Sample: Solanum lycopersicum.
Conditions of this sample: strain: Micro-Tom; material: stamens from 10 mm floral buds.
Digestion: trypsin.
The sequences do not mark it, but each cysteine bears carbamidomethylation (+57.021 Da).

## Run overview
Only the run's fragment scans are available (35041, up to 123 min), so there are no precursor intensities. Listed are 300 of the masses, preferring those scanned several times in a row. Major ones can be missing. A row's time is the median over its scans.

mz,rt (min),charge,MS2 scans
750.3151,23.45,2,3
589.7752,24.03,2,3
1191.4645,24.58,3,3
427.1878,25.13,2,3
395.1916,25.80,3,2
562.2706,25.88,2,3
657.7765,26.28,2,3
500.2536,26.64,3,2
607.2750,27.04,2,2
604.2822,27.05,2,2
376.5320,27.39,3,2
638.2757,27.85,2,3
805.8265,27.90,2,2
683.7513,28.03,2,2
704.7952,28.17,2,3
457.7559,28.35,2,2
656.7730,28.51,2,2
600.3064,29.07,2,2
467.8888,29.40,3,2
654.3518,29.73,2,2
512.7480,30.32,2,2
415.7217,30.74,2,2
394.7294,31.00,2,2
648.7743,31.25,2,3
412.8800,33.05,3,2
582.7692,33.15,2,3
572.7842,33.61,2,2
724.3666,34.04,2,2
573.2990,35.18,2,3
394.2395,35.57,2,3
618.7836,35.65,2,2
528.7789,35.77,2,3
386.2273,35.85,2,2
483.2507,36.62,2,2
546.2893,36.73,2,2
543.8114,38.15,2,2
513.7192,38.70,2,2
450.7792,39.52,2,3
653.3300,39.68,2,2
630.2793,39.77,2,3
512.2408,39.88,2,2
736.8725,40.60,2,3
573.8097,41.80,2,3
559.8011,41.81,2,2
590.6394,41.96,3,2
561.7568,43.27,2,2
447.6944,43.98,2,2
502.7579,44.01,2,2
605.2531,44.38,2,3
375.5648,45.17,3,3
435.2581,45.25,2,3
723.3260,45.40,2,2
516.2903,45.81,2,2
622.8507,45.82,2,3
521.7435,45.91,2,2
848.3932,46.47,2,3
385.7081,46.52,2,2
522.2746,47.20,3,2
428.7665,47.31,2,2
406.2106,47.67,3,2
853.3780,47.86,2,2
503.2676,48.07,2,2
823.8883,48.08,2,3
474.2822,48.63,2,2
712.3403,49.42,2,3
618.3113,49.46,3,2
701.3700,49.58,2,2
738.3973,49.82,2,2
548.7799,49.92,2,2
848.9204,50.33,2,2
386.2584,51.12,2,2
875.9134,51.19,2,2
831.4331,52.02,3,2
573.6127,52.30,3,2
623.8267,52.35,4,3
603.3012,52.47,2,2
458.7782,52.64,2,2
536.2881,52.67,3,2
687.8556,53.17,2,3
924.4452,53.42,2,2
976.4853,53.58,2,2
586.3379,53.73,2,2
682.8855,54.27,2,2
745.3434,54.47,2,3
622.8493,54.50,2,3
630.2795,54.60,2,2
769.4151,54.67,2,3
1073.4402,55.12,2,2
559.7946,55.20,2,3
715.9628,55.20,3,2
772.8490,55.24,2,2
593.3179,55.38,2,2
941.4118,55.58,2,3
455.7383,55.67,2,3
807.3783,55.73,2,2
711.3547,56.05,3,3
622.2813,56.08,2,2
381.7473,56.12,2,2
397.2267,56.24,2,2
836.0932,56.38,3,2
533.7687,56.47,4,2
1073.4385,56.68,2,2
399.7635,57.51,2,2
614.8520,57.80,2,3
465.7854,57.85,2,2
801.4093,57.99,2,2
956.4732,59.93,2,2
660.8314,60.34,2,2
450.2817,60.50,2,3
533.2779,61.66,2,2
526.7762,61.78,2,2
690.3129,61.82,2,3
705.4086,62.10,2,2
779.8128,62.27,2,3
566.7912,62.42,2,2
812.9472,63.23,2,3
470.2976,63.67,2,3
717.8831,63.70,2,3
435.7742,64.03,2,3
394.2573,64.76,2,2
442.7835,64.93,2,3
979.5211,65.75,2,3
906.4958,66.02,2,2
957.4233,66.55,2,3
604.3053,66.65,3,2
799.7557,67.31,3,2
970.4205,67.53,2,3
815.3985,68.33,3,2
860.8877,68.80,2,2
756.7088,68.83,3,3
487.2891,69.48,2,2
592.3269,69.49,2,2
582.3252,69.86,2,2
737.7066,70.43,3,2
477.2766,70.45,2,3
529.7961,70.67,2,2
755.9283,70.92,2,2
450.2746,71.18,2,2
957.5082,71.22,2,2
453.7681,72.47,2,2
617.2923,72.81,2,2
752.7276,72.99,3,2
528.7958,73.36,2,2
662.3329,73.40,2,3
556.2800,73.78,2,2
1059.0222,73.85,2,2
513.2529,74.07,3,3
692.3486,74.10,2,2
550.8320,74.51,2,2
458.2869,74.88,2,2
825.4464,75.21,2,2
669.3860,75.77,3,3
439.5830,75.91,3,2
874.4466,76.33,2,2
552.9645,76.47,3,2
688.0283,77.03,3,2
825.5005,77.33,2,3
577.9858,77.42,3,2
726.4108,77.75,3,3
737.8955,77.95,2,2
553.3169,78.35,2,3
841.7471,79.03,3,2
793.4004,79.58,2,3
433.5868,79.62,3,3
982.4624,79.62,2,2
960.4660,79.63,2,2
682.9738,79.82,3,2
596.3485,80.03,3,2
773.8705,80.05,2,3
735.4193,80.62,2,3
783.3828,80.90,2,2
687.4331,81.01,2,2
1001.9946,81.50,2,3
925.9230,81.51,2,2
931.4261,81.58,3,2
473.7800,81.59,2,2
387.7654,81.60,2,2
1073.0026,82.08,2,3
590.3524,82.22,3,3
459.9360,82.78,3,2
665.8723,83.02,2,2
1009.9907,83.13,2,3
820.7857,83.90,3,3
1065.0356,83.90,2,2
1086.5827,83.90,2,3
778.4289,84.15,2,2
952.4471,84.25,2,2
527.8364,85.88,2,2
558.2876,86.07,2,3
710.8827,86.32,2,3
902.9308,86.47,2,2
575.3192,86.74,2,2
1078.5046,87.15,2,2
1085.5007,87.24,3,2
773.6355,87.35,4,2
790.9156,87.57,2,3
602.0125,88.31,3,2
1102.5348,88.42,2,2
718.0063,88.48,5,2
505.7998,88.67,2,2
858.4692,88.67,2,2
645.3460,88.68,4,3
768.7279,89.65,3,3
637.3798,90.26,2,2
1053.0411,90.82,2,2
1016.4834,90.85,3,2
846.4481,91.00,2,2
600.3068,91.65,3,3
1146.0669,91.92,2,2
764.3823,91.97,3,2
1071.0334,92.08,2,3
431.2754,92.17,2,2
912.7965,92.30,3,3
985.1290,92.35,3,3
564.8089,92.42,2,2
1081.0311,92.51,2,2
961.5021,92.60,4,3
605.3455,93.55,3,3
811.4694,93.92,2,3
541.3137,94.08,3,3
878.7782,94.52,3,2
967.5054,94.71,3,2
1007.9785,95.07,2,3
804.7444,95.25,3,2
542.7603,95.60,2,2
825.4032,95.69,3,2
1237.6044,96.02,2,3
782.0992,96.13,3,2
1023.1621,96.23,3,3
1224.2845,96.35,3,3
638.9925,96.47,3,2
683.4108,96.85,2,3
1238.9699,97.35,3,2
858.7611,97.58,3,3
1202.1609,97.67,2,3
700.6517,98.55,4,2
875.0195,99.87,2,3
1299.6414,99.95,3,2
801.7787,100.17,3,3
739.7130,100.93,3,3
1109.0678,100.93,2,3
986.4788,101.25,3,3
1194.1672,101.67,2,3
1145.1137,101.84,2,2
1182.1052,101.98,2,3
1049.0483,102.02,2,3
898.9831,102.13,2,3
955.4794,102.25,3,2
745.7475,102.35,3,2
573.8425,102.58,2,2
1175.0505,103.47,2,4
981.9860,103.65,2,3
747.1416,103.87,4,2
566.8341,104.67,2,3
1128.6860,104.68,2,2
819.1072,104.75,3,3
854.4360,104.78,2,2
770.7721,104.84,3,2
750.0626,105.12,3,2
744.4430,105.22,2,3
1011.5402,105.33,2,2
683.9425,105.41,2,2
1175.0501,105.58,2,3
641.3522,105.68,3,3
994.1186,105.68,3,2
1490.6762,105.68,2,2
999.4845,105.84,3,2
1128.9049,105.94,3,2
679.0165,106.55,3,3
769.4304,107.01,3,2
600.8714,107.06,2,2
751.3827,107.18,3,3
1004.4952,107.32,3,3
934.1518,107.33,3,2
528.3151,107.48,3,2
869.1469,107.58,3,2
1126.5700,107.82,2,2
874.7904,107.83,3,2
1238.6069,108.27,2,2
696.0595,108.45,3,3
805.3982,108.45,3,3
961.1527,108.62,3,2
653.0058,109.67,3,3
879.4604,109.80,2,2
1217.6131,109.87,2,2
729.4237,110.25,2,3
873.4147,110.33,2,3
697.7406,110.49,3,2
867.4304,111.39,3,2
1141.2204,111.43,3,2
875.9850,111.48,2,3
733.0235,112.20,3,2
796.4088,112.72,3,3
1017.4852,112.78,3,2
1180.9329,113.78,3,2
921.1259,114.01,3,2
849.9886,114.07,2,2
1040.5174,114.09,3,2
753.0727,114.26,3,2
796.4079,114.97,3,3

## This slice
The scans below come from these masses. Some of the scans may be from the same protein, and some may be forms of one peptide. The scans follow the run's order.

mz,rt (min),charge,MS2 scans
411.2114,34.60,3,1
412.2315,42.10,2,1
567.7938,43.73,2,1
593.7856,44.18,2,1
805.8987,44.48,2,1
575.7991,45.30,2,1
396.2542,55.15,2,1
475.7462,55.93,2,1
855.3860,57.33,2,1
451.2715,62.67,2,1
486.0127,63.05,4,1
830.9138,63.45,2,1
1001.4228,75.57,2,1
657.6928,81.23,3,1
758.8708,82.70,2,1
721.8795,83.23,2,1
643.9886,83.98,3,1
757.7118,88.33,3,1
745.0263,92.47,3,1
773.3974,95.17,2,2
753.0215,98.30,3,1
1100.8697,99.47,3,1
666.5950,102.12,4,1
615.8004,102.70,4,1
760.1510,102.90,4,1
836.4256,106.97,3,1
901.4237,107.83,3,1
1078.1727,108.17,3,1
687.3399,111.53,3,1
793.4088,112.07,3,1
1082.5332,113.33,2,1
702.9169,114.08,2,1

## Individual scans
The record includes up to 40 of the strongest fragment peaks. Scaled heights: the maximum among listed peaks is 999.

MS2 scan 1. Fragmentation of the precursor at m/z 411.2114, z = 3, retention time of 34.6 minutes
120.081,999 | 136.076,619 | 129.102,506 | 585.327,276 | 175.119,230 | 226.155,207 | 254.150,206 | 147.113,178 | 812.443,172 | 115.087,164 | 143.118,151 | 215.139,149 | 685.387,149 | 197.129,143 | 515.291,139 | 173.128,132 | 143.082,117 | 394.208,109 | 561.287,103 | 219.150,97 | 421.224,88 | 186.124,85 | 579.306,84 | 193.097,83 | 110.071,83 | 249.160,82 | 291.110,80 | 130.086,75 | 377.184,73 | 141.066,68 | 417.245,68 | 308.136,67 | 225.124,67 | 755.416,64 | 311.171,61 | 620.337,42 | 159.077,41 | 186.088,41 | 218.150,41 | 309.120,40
Fragment matches: 110.071 is imm. H; 115.087 is a2; 136.076 is imm. Y; 143.082 is b2; 175.119 is y1; 186.088 is int AGG; 755.416 is y7; 812.443 is y8
Rank 1: AAGGYGGLSVHSR
How sure: 90%
Competing matches: none

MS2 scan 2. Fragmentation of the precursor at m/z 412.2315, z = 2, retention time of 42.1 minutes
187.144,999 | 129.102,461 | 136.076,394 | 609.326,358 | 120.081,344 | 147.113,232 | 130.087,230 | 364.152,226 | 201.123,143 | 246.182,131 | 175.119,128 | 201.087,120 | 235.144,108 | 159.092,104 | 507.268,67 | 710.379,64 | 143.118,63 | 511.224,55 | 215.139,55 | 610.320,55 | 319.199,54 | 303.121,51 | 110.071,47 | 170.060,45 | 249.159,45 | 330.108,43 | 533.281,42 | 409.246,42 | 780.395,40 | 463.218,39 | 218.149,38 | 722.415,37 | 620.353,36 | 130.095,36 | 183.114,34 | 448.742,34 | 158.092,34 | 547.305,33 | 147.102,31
Fragment matches: 129.102 is y1-H2O; 130.087 is y1-NH3; 136.076 is imm. Y; 147.113 is y1; 187.144 is a2; 201.087 is int AE; 215.139 is b2; 246.182 is y2; 364.152 is int AEY; 409.246 is y3; 463.218 is int AEYV; 609.326 is y5; 722.415 is y6
Rank 1: TLAEYVK
How sure: 80%
Competing matches: none

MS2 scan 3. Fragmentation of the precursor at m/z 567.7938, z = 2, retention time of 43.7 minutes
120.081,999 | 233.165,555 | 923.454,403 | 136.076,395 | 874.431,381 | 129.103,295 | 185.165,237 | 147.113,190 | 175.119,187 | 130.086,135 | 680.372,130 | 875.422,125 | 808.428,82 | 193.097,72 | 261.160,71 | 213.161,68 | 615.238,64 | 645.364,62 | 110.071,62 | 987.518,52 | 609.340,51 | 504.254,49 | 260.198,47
Fragment matches: 120.081 is imm. F; 129.103 is y1-H2O; 130.086 is y1-NH3; 147.113 is y1; 233.165 is a2; 260.198 is y2; 261.160 is b2; 645.364 is y5; 874.431 is y7; 987.518 is y8
Rank 1: FLNDQQELK
How sure: 95%
Competing matches: none

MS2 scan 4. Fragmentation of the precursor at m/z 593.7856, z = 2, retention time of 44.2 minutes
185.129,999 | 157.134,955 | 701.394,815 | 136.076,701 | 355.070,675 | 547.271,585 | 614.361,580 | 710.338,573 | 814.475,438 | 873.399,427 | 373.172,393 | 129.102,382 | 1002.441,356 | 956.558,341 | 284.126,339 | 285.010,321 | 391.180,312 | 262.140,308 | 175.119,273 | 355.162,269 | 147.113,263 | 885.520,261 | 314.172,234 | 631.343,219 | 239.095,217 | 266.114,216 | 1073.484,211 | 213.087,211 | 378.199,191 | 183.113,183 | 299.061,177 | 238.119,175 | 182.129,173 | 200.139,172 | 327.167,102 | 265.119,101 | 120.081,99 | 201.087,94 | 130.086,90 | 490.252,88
Fragment matches: 129.102 is y1-H2O; 130.086 is y1-NH3; 136.076 is imm. Y; 147.113 is y1; 157.134 is a2; 185.129 is b2; 201.087 is int AE; 262.140 is y2; 314.172 is b3; 373.172 is y3-H2O; 391.180 is y3; 490.252 is y4; 547.271 is y5; 710.338 is y6; 873.399 is y7; 1002.441 is y8; 1073.484 is y9
Rank 1: LAEYYGVEDK
How sure: 99%
Competing matches: none
Further peaks fit a co-eluting peptide: ETAALSPTLQR/2 at m/z 593.83, with 175.119 is y1; 614.361 is y5; 701.394 is y6; 814.475 is y7; 885.520 is y8; 956.558 is y9

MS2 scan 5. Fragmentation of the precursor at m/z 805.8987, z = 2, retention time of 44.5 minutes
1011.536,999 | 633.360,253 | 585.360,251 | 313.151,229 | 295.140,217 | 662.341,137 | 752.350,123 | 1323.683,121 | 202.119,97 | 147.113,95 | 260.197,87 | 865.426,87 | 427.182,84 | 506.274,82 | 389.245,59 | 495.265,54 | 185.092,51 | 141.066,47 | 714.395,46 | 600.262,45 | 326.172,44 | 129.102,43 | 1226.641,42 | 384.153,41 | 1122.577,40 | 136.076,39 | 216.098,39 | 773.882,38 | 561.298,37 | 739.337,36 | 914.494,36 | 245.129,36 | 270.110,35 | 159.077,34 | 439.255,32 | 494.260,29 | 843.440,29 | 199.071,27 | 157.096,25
Fragment matches: 129.102 is y1-H2O; 141.066 is b2-H2O; 147.113 is y1; 157.096 is int PS-CO; 159.077 is b2; 185.092 is int PS; 216.098 is int SQ; 260.197 is y2; 270.110 is b3-H2O; 295.140 is int PSQ-H2O; 313.151 is int PSQ; 326.172 is int EPV; 389.245 is y3; 427.182 is int PAEE; 439.255 is int PVEI; 506.274 is y9^2; 561.298 is y10-H2O^2; 585.360 is y5; 600.262 is b6; 662.341 is y12^2; 714.395 is y6; 843.440 is y7; 914.494 is y8; 1011.536 is y9; 1122.577 is y10-NH3; 1226.641 is y11; 1323.683 is y12
Rank 1: ASEPSQPAEEPVEIK
How sure: 99%
Competing matches: none

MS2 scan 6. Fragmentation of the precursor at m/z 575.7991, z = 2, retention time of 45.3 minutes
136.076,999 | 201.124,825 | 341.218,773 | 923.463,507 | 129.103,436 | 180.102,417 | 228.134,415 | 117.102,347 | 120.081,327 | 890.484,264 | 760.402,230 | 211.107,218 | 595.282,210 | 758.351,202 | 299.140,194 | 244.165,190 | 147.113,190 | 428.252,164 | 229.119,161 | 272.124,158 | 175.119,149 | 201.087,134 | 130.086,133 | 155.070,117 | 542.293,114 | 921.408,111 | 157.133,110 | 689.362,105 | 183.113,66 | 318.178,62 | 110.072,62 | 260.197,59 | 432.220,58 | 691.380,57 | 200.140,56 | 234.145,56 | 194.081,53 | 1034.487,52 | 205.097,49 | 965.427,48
Fragment matches: 120.081 is imm. F; 129.103 is y1-H2O; 130.086 is y1-NH3; 136.076 is imm. Y; 147.113 is y1; 200.140 is a2; 211.107 is b2-NH3; 228.134 is b2; 244.165 is y2; 341.218 is y3; 428.252 is y4; 542.293 is y5; 689.362 is y6; 760.402 is y7; 923.463 is y8; 1034.487 is y9-NH3
Rank 1: VQYAFNSPPK
How sure: 99%
Competing matches: none
Further peaks fit a co-eluting peptide: DLYYYNGNK/2 at m/z 575.26, with 229.119 is b2; 318.178 is y3; 432.220 is y4; 595.282 is y5; 758.351 is y6; 921.408 is y7

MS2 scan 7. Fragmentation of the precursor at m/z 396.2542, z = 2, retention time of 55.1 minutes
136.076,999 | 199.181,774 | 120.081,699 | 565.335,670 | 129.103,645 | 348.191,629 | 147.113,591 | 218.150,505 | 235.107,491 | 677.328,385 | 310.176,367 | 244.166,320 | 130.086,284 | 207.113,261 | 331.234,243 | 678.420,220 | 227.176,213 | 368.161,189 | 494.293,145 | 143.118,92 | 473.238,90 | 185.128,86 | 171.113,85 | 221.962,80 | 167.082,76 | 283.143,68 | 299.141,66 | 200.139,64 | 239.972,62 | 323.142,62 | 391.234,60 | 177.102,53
Fragment matches: 129.103 is y1-H2O; 130.086 is y1-NH3; 136.076 is imm. Y; 147.113 is y1; 185.128 is int LA; 199.181 is a2; 200.139 is y2-H2O; 207.113 is int AY-CO; 218.150 is y2; 227.176 is b2; 235.107 is int AY; 331.234 is y3; 348.191 is int LAY; 494.293 is y4; 565.335 is y5; 678.420 is y6
Rank 1: LLAYLAK
How sure: 90%
Competing matches: LIAYIAK [5%]

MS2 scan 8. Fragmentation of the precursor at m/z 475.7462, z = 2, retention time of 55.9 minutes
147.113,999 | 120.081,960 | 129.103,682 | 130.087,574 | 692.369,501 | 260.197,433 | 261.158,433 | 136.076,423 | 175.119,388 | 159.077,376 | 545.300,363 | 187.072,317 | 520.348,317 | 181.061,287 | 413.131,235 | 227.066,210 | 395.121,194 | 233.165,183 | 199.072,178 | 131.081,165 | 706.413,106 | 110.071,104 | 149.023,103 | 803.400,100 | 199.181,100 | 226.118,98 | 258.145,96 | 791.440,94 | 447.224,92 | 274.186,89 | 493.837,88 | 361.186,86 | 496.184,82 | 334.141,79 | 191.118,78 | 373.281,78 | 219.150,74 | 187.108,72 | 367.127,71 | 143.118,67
Fragment matches: 120.081 is imm. F; 129.103 is y1-H2O; 130.087 is y1-NH3; 147.113 is y1; 227.066 is b2-H2O; 260.197 is y2; 334.141 is int GEF; 373.281 is y3; 413.131 is b4-H2O; 447.224 is int GEFL; 520.348 is y4; 706.413 is y6
Rank 1: EDGEFLIK
How sure: 99%
Competing matches: none

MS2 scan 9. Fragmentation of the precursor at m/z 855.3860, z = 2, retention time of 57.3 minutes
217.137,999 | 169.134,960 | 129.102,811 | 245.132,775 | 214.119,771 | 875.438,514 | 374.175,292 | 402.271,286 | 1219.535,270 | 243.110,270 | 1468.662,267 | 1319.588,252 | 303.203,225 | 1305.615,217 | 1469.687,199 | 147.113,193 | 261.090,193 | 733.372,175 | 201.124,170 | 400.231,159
Fragment matches: none
Rank 1: no reliable match

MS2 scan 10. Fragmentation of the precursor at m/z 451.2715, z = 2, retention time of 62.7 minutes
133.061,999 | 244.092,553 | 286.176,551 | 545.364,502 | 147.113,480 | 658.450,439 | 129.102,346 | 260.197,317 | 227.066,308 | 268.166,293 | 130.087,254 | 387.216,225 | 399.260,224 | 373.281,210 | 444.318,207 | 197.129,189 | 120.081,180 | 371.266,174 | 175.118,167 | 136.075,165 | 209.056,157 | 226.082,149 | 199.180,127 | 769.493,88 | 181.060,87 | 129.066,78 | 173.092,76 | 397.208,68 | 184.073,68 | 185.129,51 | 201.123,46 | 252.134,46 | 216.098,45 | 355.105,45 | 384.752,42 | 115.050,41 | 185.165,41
Fragment matches: 129.102 is y1-H2O; 130.087 is y1-NH3; 147.113 is y1; 173.092 is int TA; 185.129 is int AL; 216.098 is a2; 226.082 is b2-H2O; 227.066 is b2-NH3; 244.092 is b2; 260.197 is y2; 268.166 is int LTA-H2O; 286.176 is int LTA; 373.281 is y3; 384.752 is y7-H2O^2; 399.260 is int LTAL; 444.318 is y4; 545.364 is y5; 658.450 is y6
Rank 1: DQLTALIK
How sure: 99%
Competing matches: none

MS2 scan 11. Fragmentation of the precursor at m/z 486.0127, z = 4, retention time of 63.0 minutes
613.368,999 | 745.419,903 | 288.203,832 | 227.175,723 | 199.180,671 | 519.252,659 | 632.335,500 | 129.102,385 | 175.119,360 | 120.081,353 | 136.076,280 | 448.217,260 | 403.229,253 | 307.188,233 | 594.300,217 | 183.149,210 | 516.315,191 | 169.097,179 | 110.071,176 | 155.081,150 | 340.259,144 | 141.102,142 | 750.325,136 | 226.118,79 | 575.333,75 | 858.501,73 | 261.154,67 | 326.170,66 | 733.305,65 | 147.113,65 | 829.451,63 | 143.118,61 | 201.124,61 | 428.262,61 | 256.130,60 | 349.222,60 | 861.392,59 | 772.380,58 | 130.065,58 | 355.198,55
Fragment matches: 175.119 is y1; 256.130 is int PAS; 288.203 is y2; 307.188 is y5^2; 326.170 is int PID; 355.198 is int PASV; 403.229 is y3; 516.315 is y4; 613.368 is y5; 733.305 is b7; 861.392 is b8
Rank 1: KSEADDSKPASVLPIDLR
How sure: 90%
Competing matches: none

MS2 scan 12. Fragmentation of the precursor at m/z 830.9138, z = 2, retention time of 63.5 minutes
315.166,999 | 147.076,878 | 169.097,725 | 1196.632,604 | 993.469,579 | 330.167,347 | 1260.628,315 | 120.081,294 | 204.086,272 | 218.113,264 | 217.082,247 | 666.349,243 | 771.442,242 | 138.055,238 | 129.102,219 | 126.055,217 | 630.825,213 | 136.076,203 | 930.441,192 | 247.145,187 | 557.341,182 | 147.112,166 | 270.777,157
Fragment matches: 217.082 is b2; 330.167 is b3; 993.469 is y9; 1196.632 is y12-CH4SO; 1260.628 is y12
Rank 1: TDLAPAVGADLSVM(ox)ER
How sure: 90%
Competing matches: none

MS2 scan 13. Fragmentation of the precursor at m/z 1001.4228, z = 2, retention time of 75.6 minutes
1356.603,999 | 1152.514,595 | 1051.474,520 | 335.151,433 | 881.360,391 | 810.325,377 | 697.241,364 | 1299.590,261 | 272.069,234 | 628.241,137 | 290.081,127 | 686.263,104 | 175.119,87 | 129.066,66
Fragment matches: 175.119 is y1; 272.069 is b2-H2O; 290.081 is b2; 335.151 is y2; 628.241 is b5-H2O; 697.241 is y5; 810.325 is y6; 881.360 is y7; 1051.474 is y9; 1152.514 is y10; 1299.590 is y11; 1356.603 is y12
Rank 1: ECENLGFTGLALCSDCR
How sure: 99%
Competing matches: none

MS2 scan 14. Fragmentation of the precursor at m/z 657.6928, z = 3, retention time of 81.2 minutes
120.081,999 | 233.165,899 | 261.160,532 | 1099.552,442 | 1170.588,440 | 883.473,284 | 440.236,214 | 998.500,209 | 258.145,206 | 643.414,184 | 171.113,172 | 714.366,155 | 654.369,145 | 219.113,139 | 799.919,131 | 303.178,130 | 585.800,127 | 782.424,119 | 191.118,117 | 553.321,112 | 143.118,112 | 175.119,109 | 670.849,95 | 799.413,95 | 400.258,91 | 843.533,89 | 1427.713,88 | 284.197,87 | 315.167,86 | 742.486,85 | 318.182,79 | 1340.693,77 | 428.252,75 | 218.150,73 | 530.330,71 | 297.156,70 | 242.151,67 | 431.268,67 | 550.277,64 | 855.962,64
Fragment matches: 120.081 is imm. F; 143.118 is int IG-CO; 171.113 is int IG; 175.119 is y1; 233.165 is a2; 242.151 is int GLA; 258.145 is int GLS; 261.160 is b2; 284.197 is int IGL; 303.178 is y2; 315.167 is int GLSG; 318.182 is int FIG; 431.268 is b4; 440.236 is y3; 550.277 is y9^2; 553.321 is y4; 585.800 is y10^2; 654.369 is y5; 670.849 is y12^2; 714.366 is y13^2; 782.424 is y6; 799.413 is y15^2; 799.919 is y15^2 13C; 855.962 is y16^2; 883.473 is y7; 998.500 is y8; 1099.552 is y9; 1170.588 is y10; 1340.693 is y12; 1427.713 is y13
Rank 1: LFIGLSGLATDTQTLHQR
How sure: 99%
Competing matches: none

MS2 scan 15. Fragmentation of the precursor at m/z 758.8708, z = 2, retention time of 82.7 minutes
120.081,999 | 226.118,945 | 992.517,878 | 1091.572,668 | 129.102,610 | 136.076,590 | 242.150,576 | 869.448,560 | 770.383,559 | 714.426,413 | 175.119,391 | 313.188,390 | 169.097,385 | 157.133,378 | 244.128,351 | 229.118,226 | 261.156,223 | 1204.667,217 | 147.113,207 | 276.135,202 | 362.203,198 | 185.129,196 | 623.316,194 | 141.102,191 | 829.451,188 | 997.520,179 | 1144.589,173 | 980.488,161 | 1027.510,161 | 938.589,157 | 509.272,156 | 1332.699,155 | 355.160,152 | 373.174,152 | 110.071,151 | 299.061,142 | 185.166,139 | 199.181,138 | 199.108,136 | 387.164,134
Fragment matches: 120.081 is imm. F; 129.102 is y1-H2O; 147.113 is y1; 226.118 is b3-H2O; 229.118 is int VE; 244.128 is b3; 261.156 is y2; 276.135 is int FQ; 355.160 is b4-H2O; 362.203 is y3; 373.174 is b4; 509.272 is y4; 623.316 is y5; 770.383 is y6; 869.448 is y7; 980.488 is y8-NH3; 997.520 is y8; 1144.589 is y9
Rank 1: GSVEFQVFNFTNK
How sure: 90%
Competing matches: none

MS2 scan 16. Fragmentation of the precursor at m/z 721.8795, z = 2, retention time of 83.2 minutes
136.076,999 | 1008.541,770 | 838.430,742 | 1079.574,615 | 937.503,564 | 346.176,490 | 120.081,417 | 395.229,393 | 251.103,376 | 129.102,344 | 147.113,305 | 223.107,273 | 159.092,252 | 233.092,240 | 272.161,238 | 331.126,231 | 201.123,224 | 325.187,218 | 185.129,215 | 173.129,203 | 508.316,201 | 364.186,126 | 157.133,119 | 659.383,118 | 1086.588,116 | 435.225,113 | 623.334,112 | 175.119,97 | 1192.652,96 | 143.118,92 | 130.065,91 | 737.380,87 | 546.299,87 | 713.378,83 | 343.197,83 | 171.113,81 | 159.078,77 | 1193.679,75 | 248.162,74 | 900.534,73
Fragment matches: 120.081 is imm. F; 129.102 is y1-H2O; 136.076 is imm. Y; 143.118 is int AV-CO; 147.113 is y1; 157.133 is int LA-CO; 171.113 is int AV; 173.129 is int SL-CO; 185.129 is int LA; 201.123 is int SL; 223.107 is a2; 233.092 is b2-H2O; 248.162 is y2; 251.103 is b2; 272.161 is int SLA; 331.126 is int TND; 343.197 is int SLAA; 346.176 is b3-H2O; 364.186 is b3; 395.229 is y3; 435.225 is b4; 508.316 is y4; 623.334 is y5; 713.378 is precursor-NH3^2; 737.380 is y6; 838.430 is y7; 937.503 is y8; 1008.541 is y9; 1079.574 is y10; 1192.652 is y11
Rank 1: YSLAAVTNDIFTK
How sure: 99%
Competing matches: none

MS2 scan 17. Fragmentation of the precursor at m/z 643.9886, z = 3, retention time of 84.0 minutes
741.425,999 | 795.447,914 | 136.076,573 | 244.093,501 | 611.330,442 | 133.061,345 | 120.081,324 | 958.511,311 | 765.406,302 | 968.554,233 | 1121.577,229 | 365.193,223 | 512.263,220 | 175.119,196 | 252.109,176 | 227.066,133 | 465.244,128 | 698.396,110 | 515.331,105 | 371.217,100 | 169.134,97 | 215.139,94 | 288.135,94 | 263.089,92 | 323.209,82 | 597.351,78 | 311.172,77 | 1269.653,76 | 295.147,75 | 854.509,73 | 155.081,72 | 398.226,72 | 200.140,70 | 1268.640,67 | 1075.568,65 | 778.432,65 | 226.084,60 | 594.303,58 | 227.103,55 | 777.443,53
Fragment matches: 120.081 is imm. F; 136.076 is imm. Y; 175.119 is y1; 226.084 is b2-H2O; 227.066 is b2-NH3; 244.093 is b2; 295.147 is int FF; 398.226 is y7^2; 597.351 is y5; 698.396 is y6; 777.443 is y7-H2O; 795.447 is y7; 958.511 is y8; 1121.577 is y9; 1268.640 is y10; 1269.653 is y10 13C
Rank 1: DQIGTFFYYPTTALHR
How sure: 99%
Competing matches: none
Further peaks fit a co-eluting peptide: NHLFVPGPVNIPEQVLR/3 at m/z 643.70, with 252.109 is b2; 365.193 is b3; 512.263 is b4; 515.331 is y4; 611.330 is b5; 741.425 is y6; 765.406 is b7; 854.509 is y7; 968.554 is y8; 1075.568 is b10

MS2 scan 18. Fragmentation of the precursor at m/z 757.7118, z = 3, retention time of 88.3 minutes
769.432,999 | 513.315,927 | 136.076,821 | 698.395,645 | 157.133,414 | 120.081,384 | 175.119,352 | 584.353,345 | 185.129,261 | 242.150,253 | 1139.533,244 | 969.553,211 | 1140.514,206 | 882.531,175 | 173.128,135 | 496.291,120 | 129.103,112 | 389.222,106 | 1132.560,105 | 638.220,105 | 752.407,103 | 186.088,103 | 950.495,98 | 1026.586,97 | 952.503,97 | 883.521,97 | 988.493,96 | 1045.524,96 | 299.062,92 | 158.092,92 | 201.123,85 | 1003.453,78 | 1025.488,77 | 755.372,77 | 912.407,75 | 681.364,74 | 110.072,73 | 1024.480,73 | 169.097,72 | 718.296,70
Fragment matches: 120.081 is imm. F; 136.076 is imm. Y; 157.133 is a2; 158.092 is y1-NH3; 169.097 is int AP; 173.128 is int SI-CO; 175.119 is y1; 185.129 is b2; 186.088 is int AN; 201.123 is int SI; 242.150 is b3; 389.222 is b4; 496.291 is y4-NH3; 513.315 is y4; 584.353 is y5; 681.364 is y6-NH3; 698.395 is y6; 752.407 is y7-NH3; 769.432 is y7; 969.553 is y9; 1024.480 is b9; 1025.488 is b9 13C
Rank 1: AIGFIDM(ox)M(ox)IDYSIANAPLQR
How sure: 99%
Competing matches: none

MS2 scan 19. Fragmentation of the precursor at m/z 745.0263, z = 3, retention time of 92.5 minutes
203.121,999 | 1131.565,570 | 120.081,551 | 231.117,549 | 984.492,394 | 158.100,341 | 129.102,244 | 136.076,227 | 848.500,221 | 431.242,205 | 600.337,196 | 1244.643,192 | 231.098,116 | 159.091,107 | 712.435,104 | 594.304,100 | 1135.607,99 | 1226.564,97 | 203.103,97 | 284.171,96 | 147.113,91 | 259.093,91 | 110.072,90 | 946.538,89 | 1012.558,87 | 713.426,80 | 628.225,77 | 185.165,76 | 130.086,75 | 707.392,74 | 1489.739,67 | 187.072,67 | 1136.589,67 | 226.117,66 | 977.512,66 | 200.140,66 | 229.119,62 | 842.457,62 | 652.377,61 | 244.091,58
Fragment matches: 110.072 is imm. H; 120.081 is imm. F; 129.102 is y1-H2O; 130.086 is y1-NH3; 136.076 is imm. Y; 147.113 is y1; 187.072 is int GE; 203.121 is a2; 231.117 is b2; 244.091 is int GEG; 284.171 is y2; 431.242 is y3; 594.304 is y4; 707.392 is y5; 984.492 is y8; 1131.565 is y9; 1244.643 is y10
Rank 1: MVISGEGADEIFGGYLYFHK
How sure: 90%
Competing matches: none

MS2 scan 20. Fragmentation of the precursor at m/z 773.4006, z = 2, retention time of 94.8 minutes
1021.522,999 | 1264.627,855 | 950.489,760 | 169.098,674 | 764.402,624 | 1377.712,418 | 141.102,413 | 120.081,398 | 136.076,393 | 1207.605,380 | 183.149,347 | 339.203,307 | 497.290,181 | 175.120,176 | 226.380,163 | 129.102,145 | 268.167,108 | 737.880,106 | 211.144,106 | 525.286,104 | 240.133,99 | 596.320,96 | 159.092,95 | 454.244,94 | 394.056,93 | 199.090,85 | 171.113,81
Fragment matches: 120.081 is imm. F; 141.102 is a2; 159.092 is imm. W; 169.098 is b2; 171.113 is int IG; 175.120 is y1; 183.149 is int PI-CO; 211.144 is int PI; 268.167 is int PIG; 339.203 is b4; 454.244 is int PIGW; 497.290 is a5; 525.286 is b5; 596.320 is b6; 737.880 is y12^2; 764.402 is y6; 950.489 is y7; 1021.522 is y8; 1207.605 is y9; 1264.627 is y10; 1377.712 is y11
Rank 1: APIGWAWSLNQFR
How sure: 99%
Competing matches: none

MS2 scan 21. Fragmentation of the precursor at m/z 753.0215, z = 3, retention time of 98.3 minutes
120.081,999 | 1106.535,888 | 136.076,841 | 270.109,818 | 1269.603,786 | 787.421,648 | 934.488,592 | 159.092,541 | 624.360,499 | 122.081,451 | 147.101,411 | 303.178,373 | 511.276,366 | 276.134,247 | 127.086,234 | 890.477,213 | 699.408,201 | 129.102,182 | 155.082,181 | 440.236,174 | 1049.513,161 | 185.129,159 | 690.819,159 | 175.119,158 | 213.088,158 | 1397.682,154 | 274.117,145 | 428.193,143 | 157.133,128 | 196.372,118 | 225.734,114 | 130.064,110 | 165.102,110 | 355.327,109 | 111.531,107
Fragment matches: 120.081 is imm. F; 127.086 is a2; 136.076 is imm. Y; 155.082 is b2; 157.133 is int LA-CO; 159.092 is imm. W; 175.119 is y1; 185.129 is int LA; 213.088 is int PD; 270.109 is b3; 274.117 is int WS; 276.134 is int FQ; 303.178 is y2; 440.236 is y3; 511.276 is y4; 624.360 is y5; 690.819 is y11-NH3^2; 787.421 is y6; 934.488 is y7; 1049.513 is y8; 1106.535 is y9; 1269.603 is y10; 1397.682 is y11
Rank 1: GPDWSGIFQYGDFYLAHQR
How sure: 99%
Competing matches: none

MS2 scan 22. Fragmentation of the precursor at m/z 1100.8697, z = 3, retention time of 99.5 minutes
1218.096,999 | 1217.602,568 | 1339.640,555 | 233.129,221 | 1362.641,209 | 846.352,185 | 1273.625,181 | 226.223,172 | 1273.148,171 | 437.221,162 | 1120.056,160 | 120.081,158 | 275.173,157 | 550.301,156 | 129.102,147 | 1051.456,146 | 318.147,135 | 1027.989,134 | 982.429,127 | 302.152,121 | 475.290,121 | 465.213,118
Fragment matches: 120.081 is imm. F; 129.102 is y1-H2O; 275.173 is y3; 302.152 is b3; 318.147 is int GPY; 437.221 is a4; 465.213 is b4; 475.290 is y5; 982.429 is y9; 1217.602 is y23^2; 1218.096 is y23^2 13C; 1339.640 is y12
Rank 1: FGPYLCQPVIAGLGEDDKPFICTMDSIGAK via the M+1 peak
How sure: 60%
Competing matches: none

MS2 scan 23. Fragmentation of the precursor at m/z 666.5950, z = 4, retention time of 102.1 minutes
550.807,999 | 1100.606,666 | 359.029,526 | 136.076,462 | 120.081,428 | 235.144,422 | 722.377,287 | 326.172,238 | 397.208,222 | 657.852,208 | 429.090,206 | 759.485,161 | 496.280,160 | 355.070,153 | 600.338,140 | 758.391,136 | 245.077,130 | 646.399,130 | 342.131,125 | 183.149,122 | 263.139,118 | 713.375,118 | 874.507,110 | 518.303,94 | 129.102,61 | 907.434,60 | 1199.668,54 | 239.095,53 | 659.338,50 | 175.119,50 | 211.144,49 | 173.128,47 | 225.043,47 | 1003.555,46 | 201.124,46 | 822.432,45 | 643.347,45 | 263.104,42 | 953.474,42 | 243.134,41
Fragment matches: 120.081 is imm. F; 136.076 is imm. Y; 173.128 is int SL-CO; 175.119 is y1; 183.149 is int PL-CO; 201.124 is int SL; 211.144 is int PL; 235.144 is a2; 243.134 is int LE; 245.077 is int ED; 263.104 is int FD; 263.139 is b2; 326.172 is int PLD; 342.131 is int PED; 397.208 is int PLDA; 496.280 is int PLDAV; 518.303 is y4; 550.807 is y9^2; 600.338 is y10^2; 643.347 is int PLDAVF; 646.399 is y5; 657.852 is y11^2; 659.338 is b6; 713.375 is y12-H2O^2; 722.377 is y12^2; 759.485 is y6; 822.432 is y14^2; 874.507 is y7; 953.474 is y16^2; 1003.555 is y8; 1100.606 is y9; 1199.668 is y10
Rank 1: VYPLDAVFDSLEDVPEDIKTNKR
How sure: 99%
Competing matches: none

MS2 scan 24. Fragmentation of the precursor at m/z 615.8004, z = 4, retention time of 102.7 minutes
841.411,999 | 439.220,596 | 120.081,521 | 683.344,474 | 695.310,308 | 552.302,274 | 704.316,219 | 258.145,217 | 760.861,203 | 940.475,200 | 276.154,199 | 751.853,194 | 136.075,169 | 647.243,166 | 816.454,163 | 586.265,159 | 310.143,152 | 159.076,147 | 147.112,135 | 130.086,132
Fragment matches: 120.081 is imm. F; 130.086 is y1-NH3; 136.075 is imm. Y; 147.112 is y1; 159.076 is int AS; 258.145 is y2-H2O; 276.154 is y2; 439.220 is y3; 552.302 is y4; 647.243 is b5; 683.344 is y5; 695.310 is b12-H2O^2; 704.316 is b12^2; 751.853 is b13-H2O^2; 760.861 is b13^2; 841.411 is y7; 940.475 is y8
Rank 1: EDRDMKPETFASLVSAMLYEK
How sure: 90%
Competing matches: none

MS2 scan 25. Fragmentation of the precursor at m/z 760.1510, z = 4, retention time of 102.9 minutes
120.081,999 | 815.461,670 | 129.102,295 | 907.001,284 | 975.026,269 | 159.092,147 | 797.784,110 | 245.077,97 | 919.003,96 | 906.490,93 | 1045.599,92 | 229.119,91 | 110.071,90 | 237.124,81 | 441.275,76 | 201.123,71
Fragment matches: 110.071 is imm. H; 120.081 is imm. F; 201.123 is int SI; 229.119 is int ID; 245.077 is b2; 815.461 is y7; 906.490 is y17^2; 975.026 is y18^2
Rank 1: EDFGSIDILVHSLANGPEVTKPLLETSR
How sure: 60%
Competing matches: none

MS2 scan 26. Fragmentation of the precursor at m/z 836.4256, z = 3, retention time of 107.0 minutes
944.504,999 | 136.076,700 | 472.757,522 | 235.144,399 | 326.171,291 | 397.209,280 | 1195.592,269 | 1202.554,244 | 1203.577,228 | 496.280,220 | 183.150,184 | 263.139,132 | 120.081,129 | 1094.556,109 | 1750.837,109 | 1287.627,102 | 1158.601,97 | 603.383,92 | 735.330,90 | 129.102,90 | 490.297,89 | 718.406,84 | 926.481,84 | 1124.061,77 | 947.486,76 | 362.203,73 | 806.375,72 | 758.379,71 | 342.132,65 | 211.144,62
Relative to scan 23, this peptide measures about 156.10 Da lighter. Recurring here: scan 23's b2. Shifted by that mass: scan 23's y4 to 362.203 (y3 here), y5 to 490.297 (y4 here), y6 to 603.383 (y5 here), y7 to 718.406 (y6 here), y9 to 944.504 (y8 here).
Fragment matches: 120.081 is imm. F; 129.102 is y1-H2O; 136.076 is imm. Y; 183.150 is int PL-CO; 211.144 is int PL; 235.144 is a2; 263.139 is b2; 326.171 is int PLD; 342.132 is int PED; 362.203 is y3; 397.209 is int PLDA; 472.757 is y8^2; 490.297 is y4; 496.280 is int PLDAV; 603.383 is y5; 718.406 is y6; 926.481 is y8-H2O; 944.504 is y8; 1124.061 is b20^2; 1158.601 is y10; 1195.592 is y21-H2O^2; 1287.627 is y11
Rank 1: VYPLDAVFDSLEDVPEDIKTNK
How sure: 90%
Competing matches: none

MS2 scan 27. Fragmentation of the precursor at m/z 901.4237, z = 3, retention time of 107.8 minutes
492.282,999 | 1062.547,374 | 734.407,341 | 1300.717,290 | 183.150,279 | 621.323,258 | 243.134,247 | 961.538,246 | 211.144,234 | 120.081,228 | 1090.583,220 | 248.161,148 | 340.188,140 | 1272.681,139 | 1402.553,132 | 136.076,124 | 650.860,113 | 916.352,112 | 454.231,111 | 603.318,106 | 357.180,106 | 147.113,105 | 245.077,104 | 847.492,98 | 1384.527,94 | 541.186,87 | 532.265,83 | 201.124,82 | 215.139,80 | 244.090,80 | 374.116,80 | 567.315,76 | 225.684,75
Fragment matches: 120.081 is imm. F; 147.113 is y1; 183.150 is int PL-CO; 211.144 is int PL; 215.139 is a2; 243.134 is b2; 244.090 is int NE; 245.077 is int ED; 248.161 is y2; 340.188 is int EPL; 374.116 is int EED; 454.231 is int PLEN; 492.282 is y4; 567.315 is int PLENL; 603.318 is y5-H2O; 621.323 is y5; 650.860 is y11^2; 734.407 is y6; 847.492 is y7; 916.352 is b8; 961.538 is y8; 1090.583 is y9; 1300.717 is y11; 1384.527 is b12-H2O; 1402.553 is b12
Rank 1: IEEGNEEDLEDEPLENLLEPFTK
How sure: 99%
Competing matches: none

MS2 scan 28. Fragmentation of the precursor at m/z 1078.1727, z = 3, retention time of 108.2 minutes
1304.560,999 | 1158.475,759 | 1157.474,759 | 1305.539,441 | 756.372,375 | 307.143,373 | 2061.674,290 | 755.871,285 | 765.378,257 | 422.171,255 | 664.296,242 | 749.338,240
Fragment matches: 307.143 is y2; 422.171 is y3; 664.296 is y5; 755.871 is b14-H2O^2; 756.372 is b14-H2O^2 13C; 1157.474 is y10; 1158.475 is y10 13C
Rank 1: IFVHGLGWDTTAETLTSVFGSYGEIEDCK
How sure: 60%
Competing matches: none

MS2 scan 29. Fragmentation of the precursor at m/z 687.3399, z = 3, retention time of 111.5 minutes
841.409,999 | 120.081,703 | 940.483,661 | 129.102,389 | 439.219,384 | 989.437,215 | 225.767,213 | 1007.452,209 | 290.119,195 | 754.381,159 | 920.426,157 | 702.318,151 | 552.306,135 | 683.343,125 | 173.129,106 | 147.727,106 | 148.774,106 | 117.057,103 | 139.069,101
Relative to scan 24, this peptide measures about 400.17 Da lighter. The peaks in common include scan 24's y3, y4, y5, y7 and y8.
Fragment matches: 120.081 is imm. F; 129.102 is y1-H2O; 290.119 is int SAM; 439.219 is y3; 552.306 is y4; 683.343 is y5; 702.318 is b6; 754.381 is y6; 841.409 is y7; 920.426 is b8; 940.483 is y8; 989.437 is b9-H2O; 1007.452 is b9
Rank 1: DMKPETFASLVSAMLYEK
How sure: 99%
Competing matches: none

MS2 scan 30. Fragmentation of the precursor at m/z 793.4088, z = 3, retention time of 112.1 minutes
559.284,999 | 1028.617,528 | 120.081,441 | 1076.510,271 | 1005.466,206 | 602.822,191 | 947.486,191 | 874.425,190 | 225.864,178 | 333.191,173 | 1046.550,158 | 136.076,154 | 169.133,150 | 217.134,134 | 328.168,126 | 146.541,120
Fragment matches: 120.081 is imm. F; 169.133 is a2; 333.191 is y2; 559.284 is y4; 874.425 is y7; 1005.466 is y8; 1076.510 is y9
Rank 1: VPFLDKEFINVAMSIDPEWK
How sure: 90%
Competing matches: none

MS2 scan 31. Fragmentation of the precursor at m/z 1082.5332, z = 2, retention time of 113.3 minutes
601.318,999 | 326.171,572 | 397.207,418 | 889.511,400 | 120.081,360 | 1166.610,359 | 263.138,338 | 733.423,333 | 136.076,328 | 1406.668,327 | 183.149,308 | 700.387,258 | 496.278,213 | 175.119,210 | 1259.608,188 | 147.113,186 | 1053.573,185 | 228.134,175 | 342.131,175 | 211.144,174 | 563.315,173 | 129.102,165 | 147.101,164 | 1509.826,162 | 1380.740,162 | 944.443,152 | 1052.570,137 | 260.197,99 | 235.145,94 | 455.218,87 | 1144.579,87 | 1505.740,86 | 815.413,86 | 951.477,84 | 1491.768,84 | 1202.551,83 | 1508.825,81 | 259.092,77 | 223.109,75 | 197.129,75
Fragment matches: 120.081 is imm. F; 129.102 is y1-H2O; 136.076 is imm. Y; 147.113 is y1; 183.149 is int PL-CO; 197.129 is int VP; 211.144 is int PL; 235.145 is a2; 260.197 is y2; 263.138 is b2; 326.171 is int PLD; 342.131 is int PED; 397.207 is int PLDA; 496.278 is int PLDAV; 601.318 is y5; 700.387 is y6; 815.413 is y7; 951.477 is y17^2; 1144.579 is y10; 1259.608 is y11; 1406.668 is y12; 1505.740 is y13
Rank 1: VYPLDAVFDSLEDVPEDIK
How sure: 99%
Competing matches: none

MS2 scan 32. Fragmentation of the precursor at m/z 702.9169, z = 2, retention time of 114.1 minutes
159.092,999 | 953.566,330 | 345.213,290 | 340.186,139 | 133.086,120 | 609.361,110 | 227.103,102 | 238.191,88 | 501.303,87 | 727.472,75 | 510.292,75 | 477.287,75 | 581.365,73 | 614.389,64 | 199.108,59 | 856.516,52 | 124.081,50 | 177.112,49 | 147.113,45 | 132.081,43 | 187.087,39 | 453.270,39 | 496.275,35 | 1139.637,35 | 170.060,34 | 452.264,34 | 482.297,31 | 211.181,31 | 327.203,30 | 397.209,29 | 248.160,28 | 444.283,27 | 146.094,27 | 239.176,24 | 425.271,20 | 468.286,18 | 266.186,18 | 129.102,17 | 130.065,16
Fragment matches: none
Rank 1: no reliable match

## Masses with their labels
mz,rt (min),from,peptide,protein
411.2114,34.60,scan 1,AAGGYGGLSVHSR,L-ascorbate oxidase homolog (A0A3Q7FL37)
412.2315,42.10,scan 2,TLAEYVK (uncertain),"Selenoprotein F (A0A3Q7GW91), if the peptide is right"
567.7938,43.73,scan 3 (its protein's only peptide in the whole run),FLNDQQELK,SNF4 (rests on one peptide)
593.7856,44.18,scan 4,LAEYYGVEDK,L-ascorbate oxidase homolog (A0A3Q7FL37)
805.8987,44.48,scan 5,ASEPSQPAEEPVEIK,RRM domain-containing protein (A0A3Q7ESL5)
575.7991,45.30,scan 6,VQYAFNSPPK,Selenoprotein F (A0A3Q7GW91)
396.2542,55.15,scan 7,LLAYLAK,rps15
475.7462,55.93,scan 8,EDGEFLIK,Urease accessory protein G (A0A3Q7F226)
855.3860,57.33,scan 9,unlabelled,-
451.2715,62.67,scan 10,DQLTALIK,RRM domain-containing protein (A0A3Q7ESL5)
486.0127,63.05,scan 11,KSEADDSKPASVLPIDLR,"Enoyl-[acyl-carrier-protein] reductase [NADH], chloroplastic (A0A3Q7E8W8)"
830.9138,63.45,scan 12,TDLAPAVGADLSVM(ox)ER,Urease accessory protein G (A0A3Q7F226)
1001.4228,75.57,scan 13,ECENLGFTGLALCSDCR,Selenoprotein F (A0A3Q7GW91)
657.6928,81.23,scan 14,LFIGLSGLATDTQTLHQR,AIPP2-like SPOC-like domain-containing protein (A0A3Q7FYL2)
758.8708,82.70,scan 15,GSVEFQVFNFTNK,rps15
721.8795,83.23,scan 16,YSLAAVTNDIFTK,Urease accessory protein G (A0A3Q7F226)
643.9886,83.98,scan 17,DQIGTFFYYPTTALHR,L-ascorbate oxidase homolog (A0A3Q7FL37)
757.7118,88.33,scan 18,AIGFIDM(ox)M(ox)IDYSIANAPLQR,"Enoyl-[acyl-carrier-protein] reductase [NADH], chloroplastic (A0A3Q7E8W8)"
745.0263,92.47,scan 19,MVISGEGADEIFGGYLYFHK,AS1
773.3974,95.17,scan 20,APIGWAWSLNQFR,L-ascorbate oxidase homolog (A0A3Q7FL37)
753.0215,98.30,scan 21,GPDWSGIFQYGDFYLAHQR,AS1
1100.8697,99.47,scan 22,FGPYLCQPVIAGLGEDDKPFICTMDSIGAK via the M+1 peak (uncertain),"AIPP2-like SPOC-like domain-containing protein (A0A3Q7FYL2), if the peptide is right"
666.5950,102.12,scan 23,VYPLDAVFDSLEDVPEDIKTNKR,"Enoyl-[acyl-carrier-protein] reductase [NADH], chloroplastic (A0A3Q7E8W8)"
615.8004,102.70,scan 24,EDRDMKPETFASLVSAMLYEK,AIPP2-like SPOC-like domain-containing protein (A0A3Q7FYL2)
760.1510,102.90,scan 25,EDFGSIDILVHSLANGPEVTKPLLETSR (uncertain),"Enoyl-[acyl-carrier-protein] reductase [NADH], chloroplastic (A0A3Q7E8W8), if the peptide is right"
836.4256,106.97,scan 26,VYPLDAVFDSLEDVPEDIKTNK,"Enoyl-[acyl-carrier-protein] reductase [NADH], chloroplastic (A0A3Q7E8W8)"
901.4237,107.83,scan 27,IEEGNEEDLEDEPLENLLEPFTK,RRM domain-containing protein (A0A3Q7ESL5)
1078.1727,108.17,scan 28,IFVHGLGWDTTAETLTSVFGSYGEIEDCK (uncertain),"RRM domain-containing protein (A0A3Q7ESL5), if the peptide is right"
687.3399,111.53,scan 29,DMKPETFASLVSAMLYEK,AIPP2-like SPOC-like domain-containing protein (A0A3Q7FYL2)
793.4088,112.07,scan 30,VPFLDKEFINVAMSIDPEWK,AS1
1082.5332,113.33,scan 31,VYPLDAVFDSLEDVPEDIK,"Enoyl-[acyl-carrier-protein] reductase [NADH], chloroplastic (A0A3Q7E8W8)"
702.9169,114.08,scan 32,unlabelled,-

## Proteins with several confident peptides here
- Scans 1, 4, 17 and 20: 4 peptides of L-ascorbate oxidase homolog (A0A3Q7FL37). These scans cover residues 118-146, 313-325 and 386-395 of its 556 residues.
- Scans 5, 10 and 27: 3 peptides of RRM domain-containing protein (A0A3Q7ESL5). These scans cover residues 9-23 and 45-75 of its 391 residues. Scan 28 may belong here too.
- Scans 6 and 13: 2 peptides of Selenoprotein F (LOC101245367, A0A3Q7GW91). These scans cover residues 27-43 and 109-118 of its 156 residues. Scan 2 may belong here too.
- Scans 7 and 15: 2 peptides of Small ribosomal subunit protein uS15c (rps15, Q2MI43). These scans cover residues 17-29 and 60-66 of its 87 residues.
- Scans 8, 12 and 16: 3 peptides of Urease accessory protein G (A0A3Q7F226). These scans cover residues 12-32 and 129-144 of its 186 residues.
- Scans 11, 18, 23, 26 and 31: 5 peptides of Enoyl-[acyl-carrier-protein] reductase [NADH], chloroplastic (LOC101248511, A0A3Q7E8W8). These scans cover residues 75-92, 160-182 and 318-337 of its 392 residues. Scan 25 may belong here too.
- Scans 14, 24 and 29: 3 peptides of AIPP2-like SPOC-like domain-containing protein (A0A3Q7FYL2). These scans cover residues 376-393 and 405-425 of its 531 residues. Scan 22 may belong here too.
- Scans 19, 21 and 30: 3 peptides of Asparagine synthetase [glutamine-hydrolyzing] (AS1, A0A3Q7GRS5). These scans cover residues 32-50, 338-357 and 396-415 of its 590 residues.